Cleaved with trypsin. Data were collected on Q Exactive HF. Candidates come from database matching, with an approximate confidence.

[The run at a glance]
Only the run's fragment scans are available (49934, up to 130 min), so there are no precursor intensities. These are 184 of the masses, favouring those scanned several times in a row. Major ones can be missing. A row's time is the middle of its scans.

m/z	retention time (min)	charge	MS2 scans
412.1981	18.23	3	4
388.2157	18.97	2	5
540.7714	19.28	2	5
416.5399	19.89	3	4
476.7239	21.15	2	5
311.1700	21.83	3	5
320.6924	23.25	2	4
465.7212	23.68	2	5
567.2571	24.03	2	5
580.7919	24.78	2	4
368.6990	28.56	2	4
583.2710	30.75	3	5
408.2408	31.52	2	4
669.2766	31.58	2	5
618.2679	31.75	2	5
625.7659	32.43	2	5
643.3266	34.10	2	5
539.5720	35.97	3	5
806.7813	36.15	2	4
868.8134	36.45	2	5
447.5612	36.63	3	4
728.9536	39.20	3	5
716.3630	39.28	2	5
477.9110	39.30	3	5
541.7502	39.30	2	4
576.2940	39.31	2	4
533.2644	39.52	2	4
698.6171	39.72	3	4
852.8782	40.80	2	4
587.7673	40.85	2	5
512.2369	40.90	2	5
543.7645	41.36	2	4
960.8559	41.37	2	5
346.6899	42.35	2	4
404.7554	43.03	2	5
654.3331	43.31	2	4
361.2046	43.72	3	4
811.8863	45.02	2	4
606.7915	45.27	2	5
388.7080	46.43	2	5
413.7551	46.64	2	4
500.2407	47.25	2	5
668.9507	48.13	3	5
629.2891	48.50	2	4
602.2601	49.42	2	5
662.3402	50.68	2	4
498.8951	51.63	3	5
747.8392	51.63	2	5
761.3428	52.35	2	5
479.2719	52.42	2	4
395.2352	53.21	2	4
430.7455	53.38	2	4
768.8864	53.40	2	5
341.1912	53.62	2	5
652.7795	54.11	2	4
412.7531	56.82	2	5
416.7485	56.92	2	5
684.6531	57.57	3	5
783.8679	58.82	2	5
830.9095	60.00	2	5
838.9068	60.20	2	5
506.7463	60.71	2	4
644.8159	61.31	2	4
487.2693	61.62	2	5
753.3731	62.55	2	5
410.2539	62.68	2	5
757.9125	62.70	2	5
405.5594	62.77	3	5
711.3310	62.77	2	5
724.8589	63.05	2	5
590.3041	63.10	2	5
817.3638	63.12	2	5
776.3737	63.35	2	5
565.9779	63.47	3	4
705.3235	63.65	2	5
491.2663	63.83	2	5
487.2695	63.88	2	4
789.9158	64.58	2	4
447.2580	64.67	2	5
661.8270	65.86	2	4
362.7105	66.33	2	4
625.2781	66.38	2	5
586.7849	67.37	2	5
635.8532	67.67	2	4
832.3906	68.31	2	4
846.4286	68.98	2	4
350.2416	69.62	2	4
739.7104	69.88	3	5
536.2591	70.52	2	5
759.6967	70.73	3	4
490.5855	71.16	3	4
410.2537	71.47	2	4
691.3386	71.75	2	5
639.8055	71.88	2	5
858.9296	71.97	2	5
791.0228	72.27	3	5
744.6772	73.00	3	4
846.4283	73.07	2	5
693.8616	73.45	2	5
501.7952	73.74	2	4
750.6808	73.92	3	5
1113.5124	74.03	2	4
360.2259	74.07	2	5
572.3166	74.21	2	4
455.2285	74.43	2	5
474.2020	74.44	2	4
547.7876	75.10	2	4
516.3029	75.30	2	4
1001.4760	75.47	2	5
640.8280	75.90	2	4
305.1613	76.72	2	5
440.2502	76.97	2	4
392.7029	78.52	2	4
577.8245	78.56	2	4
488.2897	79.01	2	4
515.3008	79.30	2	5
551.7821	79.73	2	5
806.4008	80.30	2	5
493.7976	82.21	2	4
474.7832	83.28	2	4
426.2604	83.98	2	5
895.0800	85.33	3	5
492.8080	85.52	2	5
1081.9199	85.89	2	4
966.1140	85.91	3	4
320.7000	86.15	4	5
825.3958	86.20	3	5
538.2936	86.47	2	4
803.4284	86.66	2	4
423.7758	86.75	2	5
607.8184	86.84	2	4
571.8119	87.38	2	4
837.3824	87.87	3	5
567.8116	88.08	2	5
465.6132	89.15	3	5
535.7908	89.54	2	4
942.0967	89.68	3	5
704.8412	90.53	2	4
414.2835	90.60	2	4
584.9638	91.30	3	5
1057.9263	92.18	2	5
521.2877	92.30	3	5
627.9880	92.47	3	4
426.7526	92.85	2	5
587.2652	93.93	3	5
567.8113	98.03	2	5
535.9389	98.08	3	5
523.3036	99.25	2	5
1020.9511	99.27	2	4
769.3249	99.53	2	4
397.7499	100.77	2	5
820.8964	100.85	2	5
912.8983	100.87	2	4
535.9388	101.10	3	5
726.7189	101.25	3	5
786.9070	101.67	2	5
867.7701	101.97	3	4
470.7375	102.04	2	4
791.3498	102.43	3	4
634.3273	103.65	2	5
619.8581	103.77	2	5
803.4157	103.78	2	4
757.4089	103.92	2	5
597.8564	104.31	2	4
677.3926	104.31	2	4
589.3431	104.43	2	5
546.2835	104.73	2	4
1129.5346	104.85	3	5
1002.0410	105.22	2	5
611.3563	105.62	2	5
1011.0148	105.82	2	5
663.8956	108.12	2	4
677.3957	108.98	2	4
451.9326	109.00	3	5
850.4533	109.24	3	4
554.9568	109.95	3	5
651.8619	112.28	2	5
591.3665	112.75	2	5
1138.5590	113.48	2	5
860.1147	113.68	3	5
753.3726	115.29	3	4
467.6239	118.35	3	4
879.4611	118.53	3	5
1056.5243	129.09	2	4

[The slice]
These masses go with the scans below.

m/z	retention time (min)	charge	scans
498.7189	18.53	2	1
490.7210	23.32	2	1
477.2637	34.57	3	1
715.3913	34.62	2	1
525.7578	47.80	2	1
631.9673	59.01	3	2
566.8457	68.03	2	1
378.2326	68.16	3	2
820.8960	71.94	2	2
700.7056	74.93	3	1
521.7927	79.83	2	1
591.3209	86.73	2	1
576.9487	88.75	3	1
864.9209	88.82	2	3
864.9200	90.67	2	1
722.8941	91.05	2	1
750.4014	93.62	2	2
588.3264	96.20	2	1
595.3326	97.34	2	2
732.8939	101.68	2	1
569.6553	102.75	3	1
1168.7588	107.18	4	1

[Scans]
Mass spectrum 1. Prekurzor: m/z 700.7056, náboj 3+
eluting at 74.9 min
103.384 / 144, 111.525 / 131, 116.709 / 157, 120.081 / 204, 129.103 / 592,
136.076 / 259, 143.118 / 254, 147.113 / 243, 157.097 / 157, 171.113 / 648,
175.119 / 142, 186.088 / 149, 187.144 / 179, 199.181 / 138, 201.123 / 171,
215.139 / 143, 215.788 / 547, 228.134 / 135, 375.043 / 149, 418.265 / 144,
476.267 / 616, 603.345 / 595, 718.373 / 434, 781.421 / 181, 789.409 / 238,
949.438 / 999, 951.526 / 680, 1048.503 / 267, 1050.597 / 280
Proposed peptides:
  VAAGAKPLENVVC[Carbamidomethyl]ADGGASIAK isolated at M+2 (probable)
Peak assignments:
147.113 y1
418.265 y4
603.345 y7
718.373 y8
789.409 y9
949.438 y10
1048.503 y11
171.113 b2
951.526 b10
476.267 b10++
1050.597 b11
129.103 y1-H2O
201.123 y2-NH3
143.118 a2
186.088 int. GGA

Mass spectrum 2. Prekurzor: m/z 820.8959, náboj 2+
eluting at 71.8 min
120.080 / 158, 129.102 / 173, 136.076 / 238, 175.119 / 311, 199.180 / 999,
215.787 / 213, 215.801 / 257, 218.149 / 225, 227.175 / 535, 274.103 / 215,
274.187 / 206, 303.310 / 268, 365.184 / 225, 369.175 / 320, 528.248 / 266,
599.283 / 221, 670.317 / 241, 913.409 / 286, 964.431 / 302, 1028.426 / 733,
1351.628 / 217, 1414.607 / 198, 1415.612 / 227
Proposed peptides:
  LLDGTLDNEAAYM[Oxidation]AK (secure)
Peak assignments:
218.149 y2
365.184 y3
528.248 y4
599.283 y5
670.317 y6
913.409 y8
1028.426 y9
1414.607 y13
227.175 b2
129.102 y1-H2O
964.431 y9-CH4SO
199.180 a2
274.103 int. DGT
136.076 immonium Y
1415.612 y13 13C

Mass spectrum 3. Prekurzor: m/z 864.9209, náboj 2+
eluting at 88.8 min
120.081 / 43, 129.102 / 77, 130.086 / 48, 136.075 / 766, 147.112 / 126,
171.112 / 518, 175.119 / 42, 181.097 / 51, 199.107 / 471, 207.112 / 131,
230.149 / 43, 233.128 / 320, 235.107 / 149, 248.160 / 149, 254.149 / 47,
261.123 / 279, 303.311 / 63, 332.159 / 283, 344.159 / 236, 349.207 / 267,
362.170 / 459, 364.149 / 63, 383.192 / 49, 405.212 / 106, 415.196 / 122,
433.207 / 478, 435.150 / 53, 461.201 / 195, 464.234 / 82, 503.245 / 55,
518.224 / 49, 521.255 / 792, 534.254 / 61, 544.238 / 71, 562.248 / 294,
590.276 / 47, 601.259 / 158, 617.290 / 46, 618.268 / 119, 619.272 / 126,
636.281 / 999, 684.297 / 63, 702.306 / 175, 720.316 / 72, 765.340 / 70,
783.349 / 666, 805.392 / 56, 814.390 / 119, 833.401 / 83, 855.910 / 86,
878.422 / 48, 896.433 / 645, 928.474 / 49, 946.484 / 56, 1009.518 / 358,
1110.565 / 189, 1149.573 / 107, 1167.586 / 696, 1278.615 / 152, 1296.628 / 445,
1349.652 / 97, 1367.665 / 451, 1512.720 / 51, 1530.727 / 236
Proposed peptides:
  TPYAEGTILFN[Deamidated]GDTTK (secure)
Peak assignments:
147.112 y1
248.160 y2
349.207 y3
464.234 y4
521.255 y5
636.281 y6
783.349 y7
896.433 y8
1009.518 y9
1110.565 y10
1167.586 y11
1296.628 y12
1367.665 y13
1530.727 y14
814.390 y15++
199.107 b2
362.170 b3
433.207 b4
562.248 b5
619.272 b6
720.316 b7
833.401 b8
946.484 b9
129.102 y1-H2O
130.086 y1-NH3
230.149 y2-H2O
503.245 y5-H2O
618.268 y6-H2O
765.340 y7-H2O
878.422 y8-H2O
1149.573 y11-H2O
1278.615 y12-H2O
1349.652 y13-H2O
1512.720 y14-H2O
805.392 y15-H2O++
181.097 b2-H2O
344.159 b3-H2O
415.196 b4-H2O
544.238 b5-H2O
601.259 b6-H2O
702.306 b7-H2O
928.474 b9-H2O
171.112 a2
405.212 a4
534.254 a5
855.910 precursor-H2O++
207.112 int. YA-CO
233.128 int. PY-CO
235.107 int. YA
261.123 int. PY
332.159 int. PYA
364.149 int. YAE
435.150 int. FN[Deamidated]GD
461.201 int. PYAE
518.224 int. PYAEG
120.081 immonium F
136.075 immonium Y

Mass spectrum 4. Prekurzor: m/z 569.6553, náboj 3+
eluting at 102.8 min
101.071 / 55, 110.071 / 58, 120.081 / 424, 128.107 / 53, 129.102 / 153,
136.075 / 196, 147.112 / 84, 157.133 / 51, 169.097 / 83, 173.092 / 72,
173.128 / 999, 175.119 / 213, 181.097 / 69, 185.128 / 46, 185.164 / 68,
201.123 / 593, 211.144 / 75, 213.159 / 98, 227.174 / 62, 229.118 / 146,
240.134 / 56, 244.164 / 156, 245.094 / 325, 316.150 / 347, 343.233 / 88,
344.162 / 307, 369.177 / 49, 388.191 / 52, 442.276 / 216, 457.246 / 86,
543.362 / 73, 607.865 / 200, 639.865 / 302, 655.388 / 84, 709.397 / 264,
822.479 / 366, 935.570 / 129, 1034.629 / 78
Proposed peptides:
  SLDIPM[Oxidation]VILGTAHPVK (secure)
Peak assignments:
147.112 y1
343.233 y3
709.397 y7
822.479 y8
935.570 y9
1034.629 y10
639.865 y12++
201.123 b2
316.150 b3
129.102 y1-H2O
607.865 y12-CH4SO++
173.128 a2
173.092 int. TA
185.164 int. VI-CO
211.144 int. IP
213.159 int. VI
227.174 int. IL
229.118 int. LD
245.094 int. PM[Oxidation]
344.162 int. PM[Oxidation]V
457.246 int. IPM[Oxidation]V
110.071 immonium H

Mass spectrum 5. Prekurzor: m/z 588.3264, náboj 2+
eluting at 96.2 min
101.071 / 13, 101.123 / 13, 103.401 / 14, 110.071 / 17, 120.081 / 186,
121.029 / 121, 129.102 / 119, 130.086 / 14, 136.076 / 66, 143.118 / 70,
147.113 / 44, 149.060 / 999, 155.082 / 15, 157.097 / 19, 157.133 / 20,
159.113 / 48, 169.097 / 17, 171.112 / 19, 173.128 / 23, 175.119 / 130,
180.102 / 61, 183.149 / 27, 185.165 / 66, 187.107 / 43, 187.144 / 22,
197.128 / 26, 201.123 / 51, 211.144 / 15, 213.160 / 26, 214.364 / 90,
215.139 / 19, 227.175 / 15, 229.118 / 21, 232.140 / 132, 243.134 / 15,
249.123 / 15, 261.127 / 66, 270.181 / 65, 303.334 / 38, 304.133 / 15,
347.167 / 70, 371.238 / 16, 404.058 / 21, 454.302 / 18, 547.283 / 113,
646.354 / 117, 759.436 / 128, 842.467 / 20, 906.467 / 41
Proposed peptides:
  GVLM[Oxidation]LVSIN[Deamidated]GR (secure)
Peak assignments:
175.119 y1
232.140 y2
347.167 y3
547.283 y5
646.354 y6
759.436 y7
906.467 y8
157.097 b2
270.181 b3
842.467 y8-CH4SO
129.102 a2

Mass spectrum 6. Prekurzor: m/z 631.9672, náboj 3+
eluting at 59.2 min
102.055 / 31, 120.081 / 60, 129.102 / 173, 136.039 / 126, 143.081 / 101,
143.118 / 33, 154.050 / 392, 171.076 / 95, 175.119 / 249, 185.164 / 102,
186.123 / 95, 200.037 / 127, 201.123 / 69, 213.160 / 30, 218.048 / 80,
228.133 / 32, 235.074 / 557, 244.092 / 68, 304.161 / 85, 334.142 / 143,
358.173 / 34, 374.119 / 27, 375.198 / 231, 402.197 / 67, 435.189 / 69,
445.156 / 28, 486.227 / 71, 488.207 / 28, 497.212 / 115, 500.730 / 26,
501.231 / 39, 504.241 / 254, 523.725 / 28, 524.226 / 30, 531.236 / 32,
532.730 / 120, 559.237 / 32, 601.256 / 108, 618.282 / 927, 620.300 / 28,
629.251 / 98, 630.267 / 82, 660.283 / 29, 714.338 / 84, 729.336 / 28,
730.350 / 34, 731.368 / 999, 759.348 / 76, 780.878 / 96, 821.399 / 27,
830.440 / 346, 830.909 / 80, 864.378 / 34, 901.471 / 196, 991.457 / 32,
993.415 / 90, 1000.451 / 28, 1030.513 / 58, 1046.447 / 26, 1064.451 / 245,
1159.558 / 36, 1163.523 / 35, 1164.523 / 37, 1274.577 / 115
Proposed peptides:
  SM[Oxidation]VTGKDEEAVLNEAER (secure)
Peak assignments:
175.119 y1
304.161 y2
375.198 y3
504.241 y4
618.282 y5
731.368 y6
830.440 y7
901.471 y8
1030.513 y9
1159.558 y10
1274.577 y11
730.350 y13++
780.878 y14++
235.074 b2
334.142 b3
435.189 b4
620.300 b6
864.378 b8
993.415 b9
497.212 b9++
1064.451 b10
532.730 b10++
1163.523 b11
358.173 y3-NH3
486.227 y4-H2O
601.256 y5-NH3
714.338 y6-NH3
821.399 y15-H2O++
171.076 b2-CH4SO
488.207 b9-H2O++
1000.451 b10-CH4SO
1046.447 b10-H2O
523.725 b10-H2O++
185.164 int. VL-CO
186.123 int. GK
201.123 int. VT
213.160 int. VL
228.133 int. LN
244.092 int. NE
374.119 int. DEE
402.197 int. TGKD
445.156 int. DEEA
102.055 immonium E
524.226 b10-H2O++ 13C
1164.523 b11 13C

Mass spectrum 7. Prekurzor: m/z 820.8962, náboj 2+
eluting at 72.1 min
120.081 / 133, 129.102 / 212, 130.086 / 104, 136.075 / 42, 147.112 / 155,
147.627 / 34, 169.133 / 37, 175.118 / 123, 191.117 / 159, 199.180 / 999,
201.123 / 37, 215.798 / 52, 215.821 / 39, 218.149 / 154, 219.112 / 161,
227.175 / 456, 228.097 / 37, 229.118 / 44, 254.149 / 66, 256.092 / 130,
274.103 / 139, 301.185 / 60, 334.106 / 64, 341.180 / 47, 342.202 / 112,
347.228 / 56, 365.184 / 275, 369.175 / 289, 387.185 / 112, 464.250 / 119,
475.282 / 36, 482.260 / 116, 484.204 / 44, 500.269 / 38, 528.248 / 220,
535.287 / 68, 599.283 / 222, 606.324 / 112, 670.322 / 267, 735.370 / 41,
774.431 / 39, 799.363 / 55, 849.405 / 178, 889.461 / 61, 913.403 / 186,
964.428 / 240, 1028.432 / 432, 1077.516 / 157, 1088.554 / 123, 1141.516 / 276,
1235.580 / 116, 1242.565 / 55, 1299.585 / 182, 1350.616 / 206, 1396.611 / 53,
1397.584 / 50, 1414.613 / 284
The same precursor as scan 2 and at about the same time. The peaks in common include scan 2's y2, y3, y4, y5, y6, y8, y9 and y13.
Proposed peptides:
  LLDGTLDNEAAYM[Oxidation]AK (secure)
Peak assignments:
147.112 y1
218.149 y2
365.184 y3
528.248 y4
599.283 y5
670.322 y6
799.363 y7
913.403 y8
1028.432 y9
1141.516 y10
1242.565 y11
1299.585 y12
1414.613 y13
227.175 b2
342.202 b3
500.269 b5
129.102 y1-H2O
130.086 y1-NH3
201.123 y2-NH3
301.185 y3-CH4SO
464.250 y4-CH4SO
535.287 y5-CH4SO
606.324 y6-CH4SO
849.405 y8-CH4SO
964.428 y9-CH4SO
1077.516 y10-CH4SO
1235.580 y12-CH4SO
1350.616 y13-CH4SO
1396.611 y13-H2O
1397.584 y13-NH3
482.260 b5-H2O
199.180 a2
229.118 int. LD
256.092 int. DGT-H2O
274.103 int. DGT
387.185 int. LDGT
136.075 immonium Y

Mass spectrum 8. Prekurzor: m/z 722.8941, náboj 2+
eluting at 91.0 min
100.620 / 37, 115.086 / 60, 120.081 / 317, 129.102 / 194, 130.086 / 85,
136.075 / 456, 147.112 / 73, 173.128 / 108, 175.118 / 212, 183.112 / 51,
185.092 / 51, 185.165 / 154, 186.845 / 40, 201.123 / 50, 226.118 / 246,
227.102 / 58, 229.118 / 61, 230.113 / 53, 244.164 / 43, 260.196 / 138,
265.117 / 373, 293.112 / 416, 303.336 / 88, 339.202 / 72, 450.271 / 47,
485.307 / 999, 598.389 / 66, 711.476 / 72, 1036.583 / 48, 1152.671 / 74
Proposed peptides:
  YEVNNNLLPQIK (secure)
Peak assignments:
147.112 y1
260.196 y2
485.307 y4
598.389 y5
711.476 y6
1152.671 y10
293.112 b2
129.102 y1-H2O
130.086 y1-NH3
1036.583 y9-NH3
265.117 a2
201.123 int. EV-CO
226.118 int. PQ
229.118 int. EV
339.202 int. LPQ
136.075 immonium Y

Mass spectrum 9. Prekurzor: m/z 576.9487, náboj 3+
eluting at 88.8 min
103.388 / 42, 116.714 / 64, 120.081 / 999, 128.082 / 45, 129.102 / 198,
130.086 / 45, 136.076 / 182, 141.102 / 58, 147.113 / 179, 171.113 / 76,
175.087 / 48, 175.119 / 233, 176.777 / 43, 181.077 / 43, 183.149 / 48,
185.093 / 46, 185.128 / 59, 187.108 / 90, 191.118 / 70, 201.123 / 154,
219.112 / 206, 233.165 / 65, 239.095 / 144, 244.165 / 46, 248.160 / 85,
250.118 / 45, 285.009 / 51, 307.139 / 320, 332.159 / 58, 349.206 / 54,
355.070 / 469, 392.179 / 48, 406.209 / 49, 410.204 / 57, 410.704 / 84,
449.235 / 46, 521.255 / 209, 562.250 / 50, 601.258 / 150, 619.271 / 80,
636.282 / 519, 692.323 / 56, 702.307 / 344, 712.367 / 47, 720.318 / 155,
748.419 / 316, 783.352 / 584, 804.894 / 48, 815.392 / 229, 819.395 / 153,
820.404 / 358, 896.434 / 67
Same neutral mass as scan 3, at another charge and at about the same time. Recurring here: that scan's b7, y1, y2, y3, y5, y6, y7 and y8.
Proposed peptides:
  TPYAEGTILFN[Deamidated]GDTTK (secure)
Peak assignments:
147.113 y1
248.160 y2
349.206 y3
521.255 y5
636.282 y6
783.352 y7
392.179 y7++
896.434 y8
562.250 b5
619.271 b6
720.318 b7
129.102 y1-H2O
130.086 y1-NH3
601.258 b6-H2O
702.307 b7-H2O
815.392 b8-H2O
171.113 a2
692.323 a7
332.159 int. PYA
120.081 immonium F
136.076 immonium Y

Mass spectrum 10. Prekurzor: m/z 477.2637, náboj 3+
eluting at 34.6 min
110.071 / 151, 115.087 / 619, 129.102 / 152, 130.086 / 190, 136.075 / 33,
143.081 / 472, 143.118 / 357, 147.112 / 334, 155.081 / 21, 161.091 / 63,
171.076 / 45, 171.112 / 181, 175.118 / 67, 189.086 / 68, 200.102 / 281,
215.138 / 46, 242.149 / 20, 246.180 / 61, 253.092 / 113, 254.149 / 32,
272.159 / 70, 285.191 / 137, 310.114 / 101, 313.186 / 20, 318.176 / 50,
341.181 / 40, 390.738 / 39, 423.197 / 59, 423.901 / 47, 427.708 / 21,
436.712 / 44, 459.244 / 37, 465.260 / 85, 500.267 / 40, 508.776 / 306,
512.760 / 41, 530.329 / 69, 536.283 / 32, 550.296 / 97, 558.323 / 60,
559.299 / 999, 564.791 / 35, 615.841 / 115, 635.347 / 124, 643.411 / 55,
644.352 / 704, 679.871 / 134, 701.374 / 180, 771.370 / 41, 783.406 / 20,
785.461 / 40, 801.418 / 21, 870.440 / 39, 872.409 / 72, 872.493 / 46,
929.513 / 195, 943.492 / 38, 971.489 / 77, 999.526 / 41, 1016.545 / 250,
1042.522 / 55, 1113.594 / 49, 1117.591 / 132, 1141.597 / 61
Proposed peptides:
  AAGLTSGSARPNTVK (secure)
Peak assignments:
147.112 y1
246.180 y2
558.323 y5
785.461 y7
872.493 y8
929.513 y9
465.260 y9++
1016.545 y10
508.776 y10++
1117.591 y11
559.299 y11++
615.841 y12++
644.352 y13++
679.871 y14++
143.081 b2
200.102 b3
313.186 b4
129.102 y1-H2O
130.086 y1-NH3
999.526 y10-NH3
500.267 y10-NH3++
550.296 y11-H2O++
635.347 y13-H2O++
115.087 a2
285.191 a4
143.118 int. GL-CO
161.091 int. TS-CO
171.076 int. TS-H2O
171.112 int. GL
189.086 int. TS
215.138 int. LT
242.149 int. AGL
254.149 int. GLT-H2O
272.159 int. GLT

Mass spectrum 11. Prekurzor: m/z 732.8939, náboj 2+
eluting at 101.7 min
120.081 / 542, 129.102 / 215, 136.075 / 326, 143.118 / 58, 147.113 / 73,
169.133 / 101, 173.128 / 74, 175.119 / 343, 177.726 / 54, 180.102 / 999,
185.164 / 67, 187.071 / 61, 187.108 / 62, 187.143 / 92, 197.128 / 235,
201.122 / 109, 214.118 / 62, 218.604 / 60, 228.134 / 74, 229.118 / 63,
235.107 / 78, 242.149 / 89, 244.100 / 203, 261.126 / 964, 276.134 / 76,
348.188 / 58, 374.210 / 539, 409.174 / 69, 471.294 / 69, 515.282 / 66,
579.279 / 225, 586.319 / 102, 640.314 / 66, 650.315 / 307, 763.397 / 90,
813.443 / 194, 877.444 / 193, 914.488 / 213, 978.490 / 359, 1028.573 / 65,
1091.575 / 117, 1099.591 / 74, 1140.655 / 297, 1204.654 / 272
Proposed peptides:
  LM[Oxidation]LLTNIAGLM[Oxidation]DK (secure)
Peak assignments:
147.113 y1
409.174 y3
579.279 y5
650.315 y6
763.397 y7
877.444 y8
978.490 y9
1091.575 y10
1204.654 y11
261.126 b2
374.210 b3
129.102 y1-H2O
515.282 y5-CH4SO
586.319 y6-CH4SO
813.443 y8-CH4SO
914.488 y9-CH4SO
1140.655 y11-CH4SO
197.128 b2-CH4SO
242.149 int. IAG

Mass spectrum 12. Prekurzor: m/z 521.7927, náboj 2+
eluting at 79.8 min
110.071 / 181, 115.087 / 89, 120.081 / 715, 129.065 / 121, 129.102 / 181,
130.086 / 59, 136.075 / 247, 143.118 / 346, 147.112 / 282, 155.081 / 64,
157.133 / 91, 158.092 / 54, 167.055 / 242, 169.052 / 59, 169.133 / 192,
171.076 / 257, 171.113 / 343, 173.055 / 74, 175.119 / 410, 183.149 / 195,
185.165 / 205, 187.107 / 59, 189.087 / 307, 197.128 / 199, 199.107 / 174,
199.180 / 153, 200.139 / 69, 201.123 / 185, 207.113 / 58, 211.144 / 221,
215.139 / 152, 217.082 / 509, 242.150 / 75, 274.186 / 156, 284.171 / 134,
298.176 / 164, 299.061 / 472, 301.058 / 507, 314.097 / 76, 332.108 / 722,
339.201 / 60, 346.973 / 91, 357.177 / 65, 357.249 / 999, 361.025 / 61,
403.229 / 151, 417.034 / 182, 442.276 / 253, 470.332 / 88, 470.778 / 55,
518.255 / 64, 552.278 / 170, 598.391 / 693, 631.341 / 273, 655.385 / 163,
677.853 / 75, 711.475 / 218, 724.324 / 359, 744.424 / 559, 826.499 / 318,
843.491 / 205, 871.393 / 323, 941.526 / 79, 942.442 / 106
Proposed peptides:
  TDDLGALPIK (secure)
Peak assignments:
147.112 y1
357.249 y3
470.332 y4
598.391 y6
711.475 y7
826.499 y8
941.526 y9
217.082 b2
332.108 b3
129.102 y1-H2O
130.086 y1-NH3
314.097 b3-H2O
189.087 a2
242.150 int. LGA
339.201 int. GALP
357.177 int. DLGA
Another precursor seems to contribute: TPVLLDEVR, charge 2, m/z 521.30; its peaks: y1 175.119, b2 199.107, y2 274.186, b3 298.176, y3 403.229, y4 518.255, y5 631.341, y6 744.424, y7 843.491

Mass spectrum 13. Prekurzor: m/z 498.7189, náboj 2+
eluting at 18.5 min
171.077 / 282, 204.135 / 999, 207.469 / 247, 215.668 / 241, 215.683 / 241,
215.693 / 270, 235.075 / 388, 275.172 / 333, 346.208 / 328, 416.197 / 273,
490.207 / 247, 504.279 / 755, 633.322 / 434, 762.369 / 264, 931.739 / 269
Proposed peptides:
  M[Oxidation]SEESAAAGK (secure)
Peak assignments:
204.135 y2
275.172 y3
346.208 y4
504.279 y6
633.322 y7
762.369 y8
235.075 b2
416.197 y9-H2O++
171.077 b2-CH4SO
490.207 precursor-NH3++

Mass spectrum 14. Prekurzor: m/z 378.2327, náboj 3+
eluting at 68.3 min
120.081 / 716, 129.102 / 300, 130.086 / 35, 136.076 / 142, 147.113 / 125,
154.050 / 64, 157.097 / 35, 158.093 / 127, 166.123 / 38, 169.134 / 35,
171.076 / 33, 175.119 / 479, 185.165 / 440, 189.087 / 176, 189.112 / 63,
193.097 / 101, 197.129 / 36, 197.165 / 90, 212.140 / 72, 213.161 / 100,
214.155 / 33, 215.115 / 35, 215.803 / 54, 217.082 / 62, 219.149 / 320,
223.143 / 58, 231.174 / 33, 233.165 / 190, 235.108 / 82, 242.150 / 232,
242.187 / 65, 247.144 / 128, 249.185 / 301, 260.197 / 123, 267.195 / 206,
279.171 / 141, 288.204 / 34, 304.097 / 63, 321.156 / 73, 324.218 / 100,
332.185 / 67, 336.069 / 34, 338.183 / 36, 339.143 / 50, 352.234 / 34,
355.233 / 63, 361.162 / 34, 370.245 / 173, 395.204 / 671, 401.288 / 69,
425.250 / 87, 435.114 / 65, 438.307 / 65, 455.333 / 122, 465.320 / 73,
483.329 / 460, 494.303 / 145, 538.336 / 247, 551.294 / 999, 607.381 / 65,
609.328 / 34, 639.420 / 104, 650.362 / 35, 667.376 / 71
Proposed peptides:
  KLQLVGVGYR (secure)
Peak assignments:
175.119 y1
338.183 y2
395.204 y3
551.294 y5
650.362 y6
242.187 b2
370.245 b3
483.329 b4
639.420 b6
158.093 y1-NH3
321.156 y2-NH3
352.234 b3-H2O
465.320 b4-H2O
233.165 b4-H2O++
455.333 a4
355.233 int. LQL
136.076 immonium Y

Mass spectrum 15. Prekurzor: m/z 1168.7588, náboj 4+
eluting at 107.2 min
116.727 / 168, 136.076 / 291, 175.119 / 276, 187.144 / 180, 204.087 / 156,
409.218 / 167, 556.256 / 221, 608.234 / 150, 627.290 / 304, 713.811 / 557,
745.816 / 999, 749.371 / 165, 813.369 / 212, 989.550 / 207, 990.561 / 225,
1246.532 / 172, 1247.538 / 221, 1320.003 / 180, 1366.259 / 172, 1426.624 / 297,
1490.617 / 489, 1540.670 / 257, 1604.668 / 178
Proposed peptides: no peptide assigned

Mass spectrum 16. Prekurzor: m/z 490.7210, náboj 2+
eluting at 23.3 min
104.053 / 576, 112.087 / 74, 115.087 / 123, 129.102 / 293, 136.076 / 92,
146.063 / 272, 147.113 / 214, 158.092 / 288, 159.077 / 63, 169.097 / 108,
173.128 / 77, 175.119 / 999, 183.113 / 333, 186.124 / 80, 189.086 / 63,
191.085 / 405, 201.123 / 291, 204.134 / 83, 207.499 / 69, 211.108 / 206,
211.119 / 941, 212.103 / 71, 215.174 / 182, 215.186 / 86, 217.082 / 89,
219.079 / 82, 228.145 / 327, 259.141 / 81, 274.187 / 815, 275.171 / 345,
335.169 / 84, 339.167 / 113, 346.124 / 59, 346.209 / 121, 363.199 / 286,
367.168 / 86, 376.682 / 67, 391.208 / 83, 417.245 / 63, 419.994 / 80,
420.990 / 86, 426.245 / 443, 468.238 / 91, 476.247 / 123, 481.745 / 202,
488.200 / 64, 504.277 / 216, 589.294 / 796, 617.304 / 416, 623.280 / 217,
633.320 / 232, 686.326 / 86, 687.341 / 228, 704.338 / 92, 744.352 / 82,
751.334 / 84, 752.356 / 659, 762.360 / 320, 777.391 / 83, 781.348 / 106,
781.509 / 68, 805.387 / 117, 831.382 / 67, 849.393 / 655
Relative to scan 13, the neutral mass is about 16.00 Da lighter. Recurring here: scan 13's y2, y3, y4, y6, y7 and y8. Shifted by that mass: scan 13's b2 to 219.079.
Proposed peptides:
  MSEESAAAGK (secure)
Peak assignments:
147.113 y1
204.134 y2
275.171 y3
346.209 y4
417.245 y5
504.277 y6
633.320 y7
762.360 y8
849.393 y9
219.079 b2
129.102 y1-H2O
186.124 y2-H2O
744.352 y8-H2O
831.382 y9-H2O
191.085 a2
346.124 int. SEE
104.053 immonium M

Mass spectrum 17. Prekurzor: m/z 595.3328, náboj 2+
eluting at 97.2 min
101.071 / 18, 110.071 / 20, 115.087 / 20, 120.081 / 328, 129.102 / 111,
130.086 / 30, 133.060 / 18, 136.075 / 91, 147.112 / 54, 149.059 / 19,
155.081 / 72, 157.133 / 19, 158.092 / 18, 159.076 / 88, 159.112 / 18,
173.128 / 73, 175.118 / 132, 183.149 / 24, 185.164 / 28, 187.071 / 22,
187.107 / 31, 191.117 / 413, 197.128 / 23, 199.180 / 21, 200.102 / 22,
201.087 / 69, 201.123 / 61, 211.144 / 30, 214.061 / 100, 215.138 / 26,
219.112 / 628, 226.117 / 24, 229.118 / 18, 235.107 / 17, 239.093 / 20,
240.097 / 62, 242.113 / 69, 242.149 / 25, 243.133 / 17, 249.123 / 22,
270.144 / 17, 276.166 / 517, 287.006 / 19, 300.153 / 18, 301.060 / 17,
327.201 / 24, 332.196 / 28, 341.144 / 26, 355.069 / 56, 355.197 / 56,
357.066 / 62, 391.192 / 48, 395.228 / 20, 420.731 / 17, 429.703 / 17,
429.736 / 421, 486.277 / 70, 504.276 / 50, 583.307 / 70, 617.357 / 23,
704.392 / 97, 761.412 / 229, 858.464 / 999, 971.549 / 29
Proposed peptides:
  AFLPGSLIDTR (secure)
Peak assignments:
175.118 y1
276.166 y2
391.192 y3
504.276 y4
617.357 y5
704.392 y6
761.412 y7
858.464 y8
429.736 y8++
971.549 y9
219.112 b2
332.196 b3
158.092 y1-NH3
420.731 y8-H2O++
191.117 a2
155.081 int. PG
173.128 int. SL-CO
183.149 int. LP-CO
201.123 int. SL
211.144 int. LP
229.118 int. ID
242.113 int. PGS
355.197 int. LPGS
583.307 int. PGSLID
120.081 immonium F

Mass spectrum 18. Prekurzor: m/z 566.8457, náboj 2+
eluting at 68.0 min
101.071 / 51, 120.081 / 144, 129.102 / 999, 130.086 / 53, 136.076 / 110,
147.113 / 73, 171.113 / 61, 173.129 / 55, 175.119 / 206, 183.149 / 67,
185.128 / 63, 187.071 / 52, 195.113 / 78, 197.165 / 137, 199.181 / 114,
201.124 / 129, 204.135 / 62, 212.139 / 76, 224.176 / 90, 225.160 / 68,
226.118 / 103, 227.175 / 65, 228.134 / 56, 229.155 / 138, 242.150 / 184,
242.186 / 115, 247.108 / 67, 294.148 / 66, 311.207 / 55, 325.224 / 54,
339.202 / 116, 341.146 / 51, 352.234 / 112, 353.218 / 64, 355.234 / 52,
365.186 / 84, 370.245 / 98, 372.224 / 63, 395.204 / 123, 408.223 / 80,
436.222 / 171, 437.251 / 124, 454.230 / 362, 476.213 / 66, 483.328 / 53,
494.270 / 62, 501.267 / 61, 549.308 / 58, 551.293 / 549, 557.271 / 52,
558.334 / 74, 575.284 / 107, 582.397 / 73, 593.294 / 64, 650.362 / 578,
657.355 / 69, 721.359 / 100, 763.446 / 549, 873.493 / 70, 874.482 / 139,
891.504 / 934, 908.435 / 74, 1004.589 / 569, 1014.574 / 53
Same neutral mass as scan 14, at another charge and at about the same time. Shared peaks include scan 14's b2, b3, b4, y1, y3, y5 and y6.
Proposed peptides:
  KLQLVGVGYR (secure)
Peak assignments:
175.119 y1
395.204 y3
494.270 y4
551.293 y5
650.362 y6
763.446 y7
891.504 y8
1004.589 y9
242.186 b2
370.245 b3
483.328 b4
582.397 b5
874.482 y8-NH3
224.176 b2-H2O
225.160 b2-NH3
352.234 b3-H2O
353.218 b3-NH3
311.207 b6-H2O++
558.334 precursor-NH3++
242.150 int. LQ
355.234 int. LQL
101.071 immonium Q
136.076 immonium Y

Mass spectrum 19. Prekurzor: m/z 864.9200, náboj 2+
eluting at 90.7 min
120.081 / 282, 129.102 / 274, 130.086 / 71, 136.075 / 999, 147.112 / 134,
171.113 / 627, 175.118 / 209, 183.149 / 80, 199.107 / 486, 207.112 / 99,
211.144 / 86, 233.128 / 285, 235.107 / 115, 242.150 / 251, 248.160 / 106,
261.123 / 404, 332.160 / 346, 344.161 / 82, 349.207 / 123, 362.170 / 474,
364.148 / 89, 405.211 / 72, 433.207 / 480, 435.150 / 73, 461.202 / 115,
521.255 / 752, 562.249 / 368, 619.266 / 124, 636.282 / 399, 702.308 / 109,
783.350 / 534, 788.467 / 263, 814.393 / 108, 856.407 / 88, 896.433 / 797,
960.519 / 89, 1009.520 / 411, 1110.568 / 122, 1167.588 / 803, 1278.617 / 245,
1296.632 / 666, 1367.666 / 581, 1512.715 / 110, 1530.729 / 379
The same neutral mass as scan 9, in a different charge state, but 2 min later. Recurring here: that scan's b6, y1, y2, y3, y5, y6, y7 and y8.
Proposed peptides:
  TPYAEGTILFN[Deamidated]GDTTK (secure)
Peak assignments:
147.112 y1
248.160 y2
349.207 y3
521.255 y5
636.282 y6
783.350 y7
896.433 y8
1009.520 y9
1110.568 y10
1167.588 y11
1296.632 y12
1367.666 y13
1530.729 y14
814.393 y15++
199.107 b2
362.170 b3
433.207 b4
562.249 b5
619.266 b6
129.102 y1-H2O
130.086 y1-NH3
1278.617 y12-H2O
1512.715 y14-H2O
344.161 b3-H2O
702.308 b7-H2O
171.113 a2
405.211 a4
856.407 precursor-NH3++
207.112 int. YA-CO
233.128 int. PY-CO
235.107 int. YA
261.123 int. PY
332.160 int. PYA
364.148 int. YAE
435.150 int. FN[Deamidated]GD
461.202 int. PYAE
120.081 immonium F
136.075 immonium Y

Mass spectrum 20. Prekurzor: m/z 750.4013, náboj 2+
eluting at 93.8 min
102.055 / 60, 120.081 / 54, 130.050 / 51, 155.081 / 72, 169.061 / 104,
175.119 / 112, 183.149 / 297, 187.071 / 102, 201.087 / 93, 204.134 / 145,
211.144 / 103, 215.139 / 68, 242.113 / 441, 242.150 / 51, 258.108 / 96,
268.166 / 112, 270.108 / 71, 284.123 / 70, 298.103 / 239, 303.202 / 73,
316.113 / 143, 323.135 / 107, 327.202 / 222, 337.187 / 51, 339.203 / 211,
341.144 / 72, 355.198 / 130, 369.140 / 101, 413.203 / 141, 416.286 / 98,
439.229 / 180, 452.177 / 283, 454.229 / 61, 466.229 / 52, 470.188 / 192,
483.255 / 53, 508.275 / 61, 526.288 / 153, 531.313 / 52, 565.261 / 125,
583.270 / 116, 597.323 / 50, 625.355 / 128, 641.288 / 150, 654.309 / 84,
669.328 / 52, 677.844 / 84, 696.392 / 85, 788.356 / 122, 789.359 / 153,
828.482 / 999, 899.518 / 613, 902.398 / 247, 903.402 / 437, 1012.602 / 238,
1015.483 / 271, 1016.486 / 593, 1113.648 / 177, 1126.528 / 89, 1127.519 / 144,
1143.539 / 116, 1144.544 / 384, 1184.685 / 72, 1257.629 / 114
Proposed peptides:
  EGEATLAPSLDLVGK (secure)
Peak assignments:
204.134 y2
303.202 y3
416.286 y4
531.313 y5
828.482 y8
899.518 y9
1012.602 y10
1113.648 y11
1184.685 y12
187.071 b2
316.113 b3
169.061 b2-H2O
298.103 b3-H2O
369.140 b4-H2O
470.188 b5-H2O
583.270 b6-H2O
654.309 b7-H2O
102.055 a1
258.108 int. GEA
413.203 int. PSLD
526.288 int. PSLDL
625.355 int. PSLDLV
Another precursor seems to contribute: SGPLQLNFSDTYR, charge 2, m/z 749.37; its peaks: y1 175.119, b3 242.113, b4 355.198, y3 439.229, b5 483.255, y5 641.288, y6 788.356, y7 902.398, y8 1015.483, y9 1143.539

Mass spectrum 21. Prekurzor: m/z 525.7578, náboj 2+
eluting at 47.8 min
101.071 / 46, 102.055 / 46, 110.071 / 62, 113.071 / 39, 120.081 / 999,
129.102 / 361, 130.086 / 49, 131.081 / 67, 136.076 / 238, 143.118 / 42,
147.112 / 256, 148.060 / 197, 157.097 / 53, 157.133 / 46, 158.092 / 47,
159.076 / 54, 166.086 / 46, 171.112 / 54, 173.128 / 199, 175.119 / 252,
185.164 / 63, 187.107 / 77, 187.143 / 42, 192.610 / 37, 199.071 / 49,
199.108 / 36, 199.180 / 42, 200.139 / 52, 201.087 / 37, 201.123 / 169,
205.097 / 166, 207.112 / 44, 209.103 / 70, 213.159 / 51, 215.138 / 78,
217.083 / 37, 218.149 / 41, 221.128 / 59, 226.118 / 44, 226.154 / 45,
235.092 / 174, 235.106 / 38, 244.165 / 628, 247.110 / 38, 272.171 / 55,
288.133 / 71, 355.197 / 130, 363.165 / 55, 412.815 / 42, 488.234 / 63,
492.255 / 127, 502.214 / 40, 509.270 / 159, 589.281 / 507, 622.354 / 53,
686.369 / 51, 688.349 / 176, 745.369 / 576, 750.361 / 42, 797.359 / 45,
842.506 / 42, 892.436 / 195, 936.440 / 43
Proposed peptides:
  GTFGVTDEPK (secure)
Peak assignments:
147.112 y1
244.165 y2
488.234 y4
589.281 y5
688.349 y6
745.369 y7
892.436 y8
159.076 b2
363.165 b4
129.102 y1-H2O
130.086 y1-NH3
226.154 y2-H2O
355.197 y3-H2O
288.133 b3-H2O
131.081 a2
157.097 int. GV
173.128 int. VT-CO
199.071 int. TD-H2O
201.123 int. VT
205.097 int. FG
217.083 int. TD
102.055 immonium E
120.081 immonium F

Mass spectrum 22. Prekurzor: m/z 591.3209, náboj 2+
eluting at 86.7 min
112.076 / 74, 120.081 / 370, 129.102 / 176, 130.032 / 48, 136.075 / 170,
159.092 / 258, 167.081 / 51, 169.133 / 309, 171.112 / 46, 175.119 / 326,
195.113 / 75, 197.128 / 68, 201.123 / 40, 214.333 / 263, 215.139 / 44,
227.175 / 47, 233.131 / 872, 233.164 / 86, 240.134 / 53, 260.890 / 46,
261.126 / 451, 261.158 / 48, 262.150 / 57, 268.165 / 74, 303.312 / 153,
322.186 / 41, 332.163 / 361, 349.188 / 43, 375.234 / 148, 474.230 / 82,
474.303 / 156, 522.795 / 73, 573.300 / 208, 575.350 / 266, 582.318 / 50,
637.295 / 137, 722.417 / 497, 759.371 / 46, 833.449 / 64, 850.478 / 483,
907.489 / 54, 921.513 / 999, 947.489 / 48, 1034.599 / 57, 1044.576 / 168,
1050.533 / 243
Proposed peptides:
  M[Oxidation]LAQFTVLSR (secure)
Peak assignments:
175.119 y1
262.150 y2
375.234 y3
474.303 y4
575.350 y5
722.417 y6
850.478 y7
921.513 y8
1034.599 y9
261.126 b2
332.163 b3
833.449 y7-NH3
197.128 b2-CH4SO
268.165 b3-CH4SO
233.131 a2
582.318 precursor-H2O++
201.123 int. TV
120.081 immonium F

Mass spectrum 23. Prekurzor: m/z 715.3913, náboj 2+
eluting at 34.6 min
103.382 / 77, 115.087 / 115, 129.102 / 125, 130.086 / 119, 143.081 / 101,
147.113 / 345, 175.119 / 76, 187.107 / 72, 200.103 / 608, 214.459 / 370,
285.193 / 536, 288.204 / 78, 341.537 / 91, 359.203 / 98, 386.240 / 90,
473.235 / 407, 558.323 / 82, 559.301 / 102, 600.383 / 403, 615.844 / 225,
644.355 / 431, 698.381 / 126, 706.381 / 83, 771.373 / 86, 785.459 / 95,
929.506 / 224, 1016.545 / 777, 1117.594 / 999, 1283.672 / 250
Same neutral mass as scan 10, at another charge and at about the same time. Shared peaks include that scan's y5, y7, y9, y10, y11, y11++, y12++ and y13++.
Proposed peptides:
  AAGLTSGSARPNTVK (secure)
Peak assignments:
147.113 y1
558.323 y5
785.459 y7
929.506 y9
1016.545 y10
1117.594 y11
559.301 y11++
615.844 y12++
644.355 y13++
143.081 b2
200.103 b3
1283.672 b14
129.102 y1-H2O
130.086 y1-NH3
115.087 a2
706.381 precursor-H2O++

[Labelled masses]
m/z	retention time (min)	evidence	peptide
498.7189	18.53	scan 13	M[Oxidation]SEESAAAGK
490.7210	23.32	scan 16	MSEESAAAGK
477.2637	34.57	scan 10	AAGLTSGSARPNTVK
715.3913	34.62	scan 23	AAGLTSGSARPNTVK
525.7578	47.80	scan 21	GTFGVTDEPK
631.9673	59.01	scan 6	SM[Oxidation]VTGKDEEAVLNEAER
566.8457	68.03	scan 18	KLQLVGVGYR
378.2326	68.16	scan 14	KLQLVGVGYR
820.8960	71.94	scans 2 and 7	LLDGTLDNEAAYM[Oxidation]AK
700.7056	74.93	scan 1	VAAGAKPLENVVC[Carbamidomethyl]ADGGASIAK isolated at M+2
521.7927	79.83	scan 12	TDDLGALPIK
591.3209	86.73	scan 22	M[Oxidation]LAQFTVLSR
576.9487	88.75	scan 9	TPYAEGTILFN[Deamidated]GDTTK
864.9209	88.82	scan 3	TPYAEGTILFN[Deamidated]GDTTK
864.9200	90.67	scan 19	TPYAEGTILFN[Deamidated]GDTTK
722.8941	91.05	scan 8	YEVNNNLLPQIK
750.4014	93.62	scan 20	EGEATLAPSLDLVGK
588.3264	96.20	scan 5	GVLM[Oxidation]LVSIN[Deamidated]GR
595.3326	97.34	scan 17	AFLPGSLIDTR
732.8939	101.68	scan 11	LM[Oxidation]LLTNIAGLM[Oxidation]DK
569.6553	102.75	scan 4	SLDIPM[Oxidation]VILGTAHPVK
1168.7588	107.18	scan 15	unknown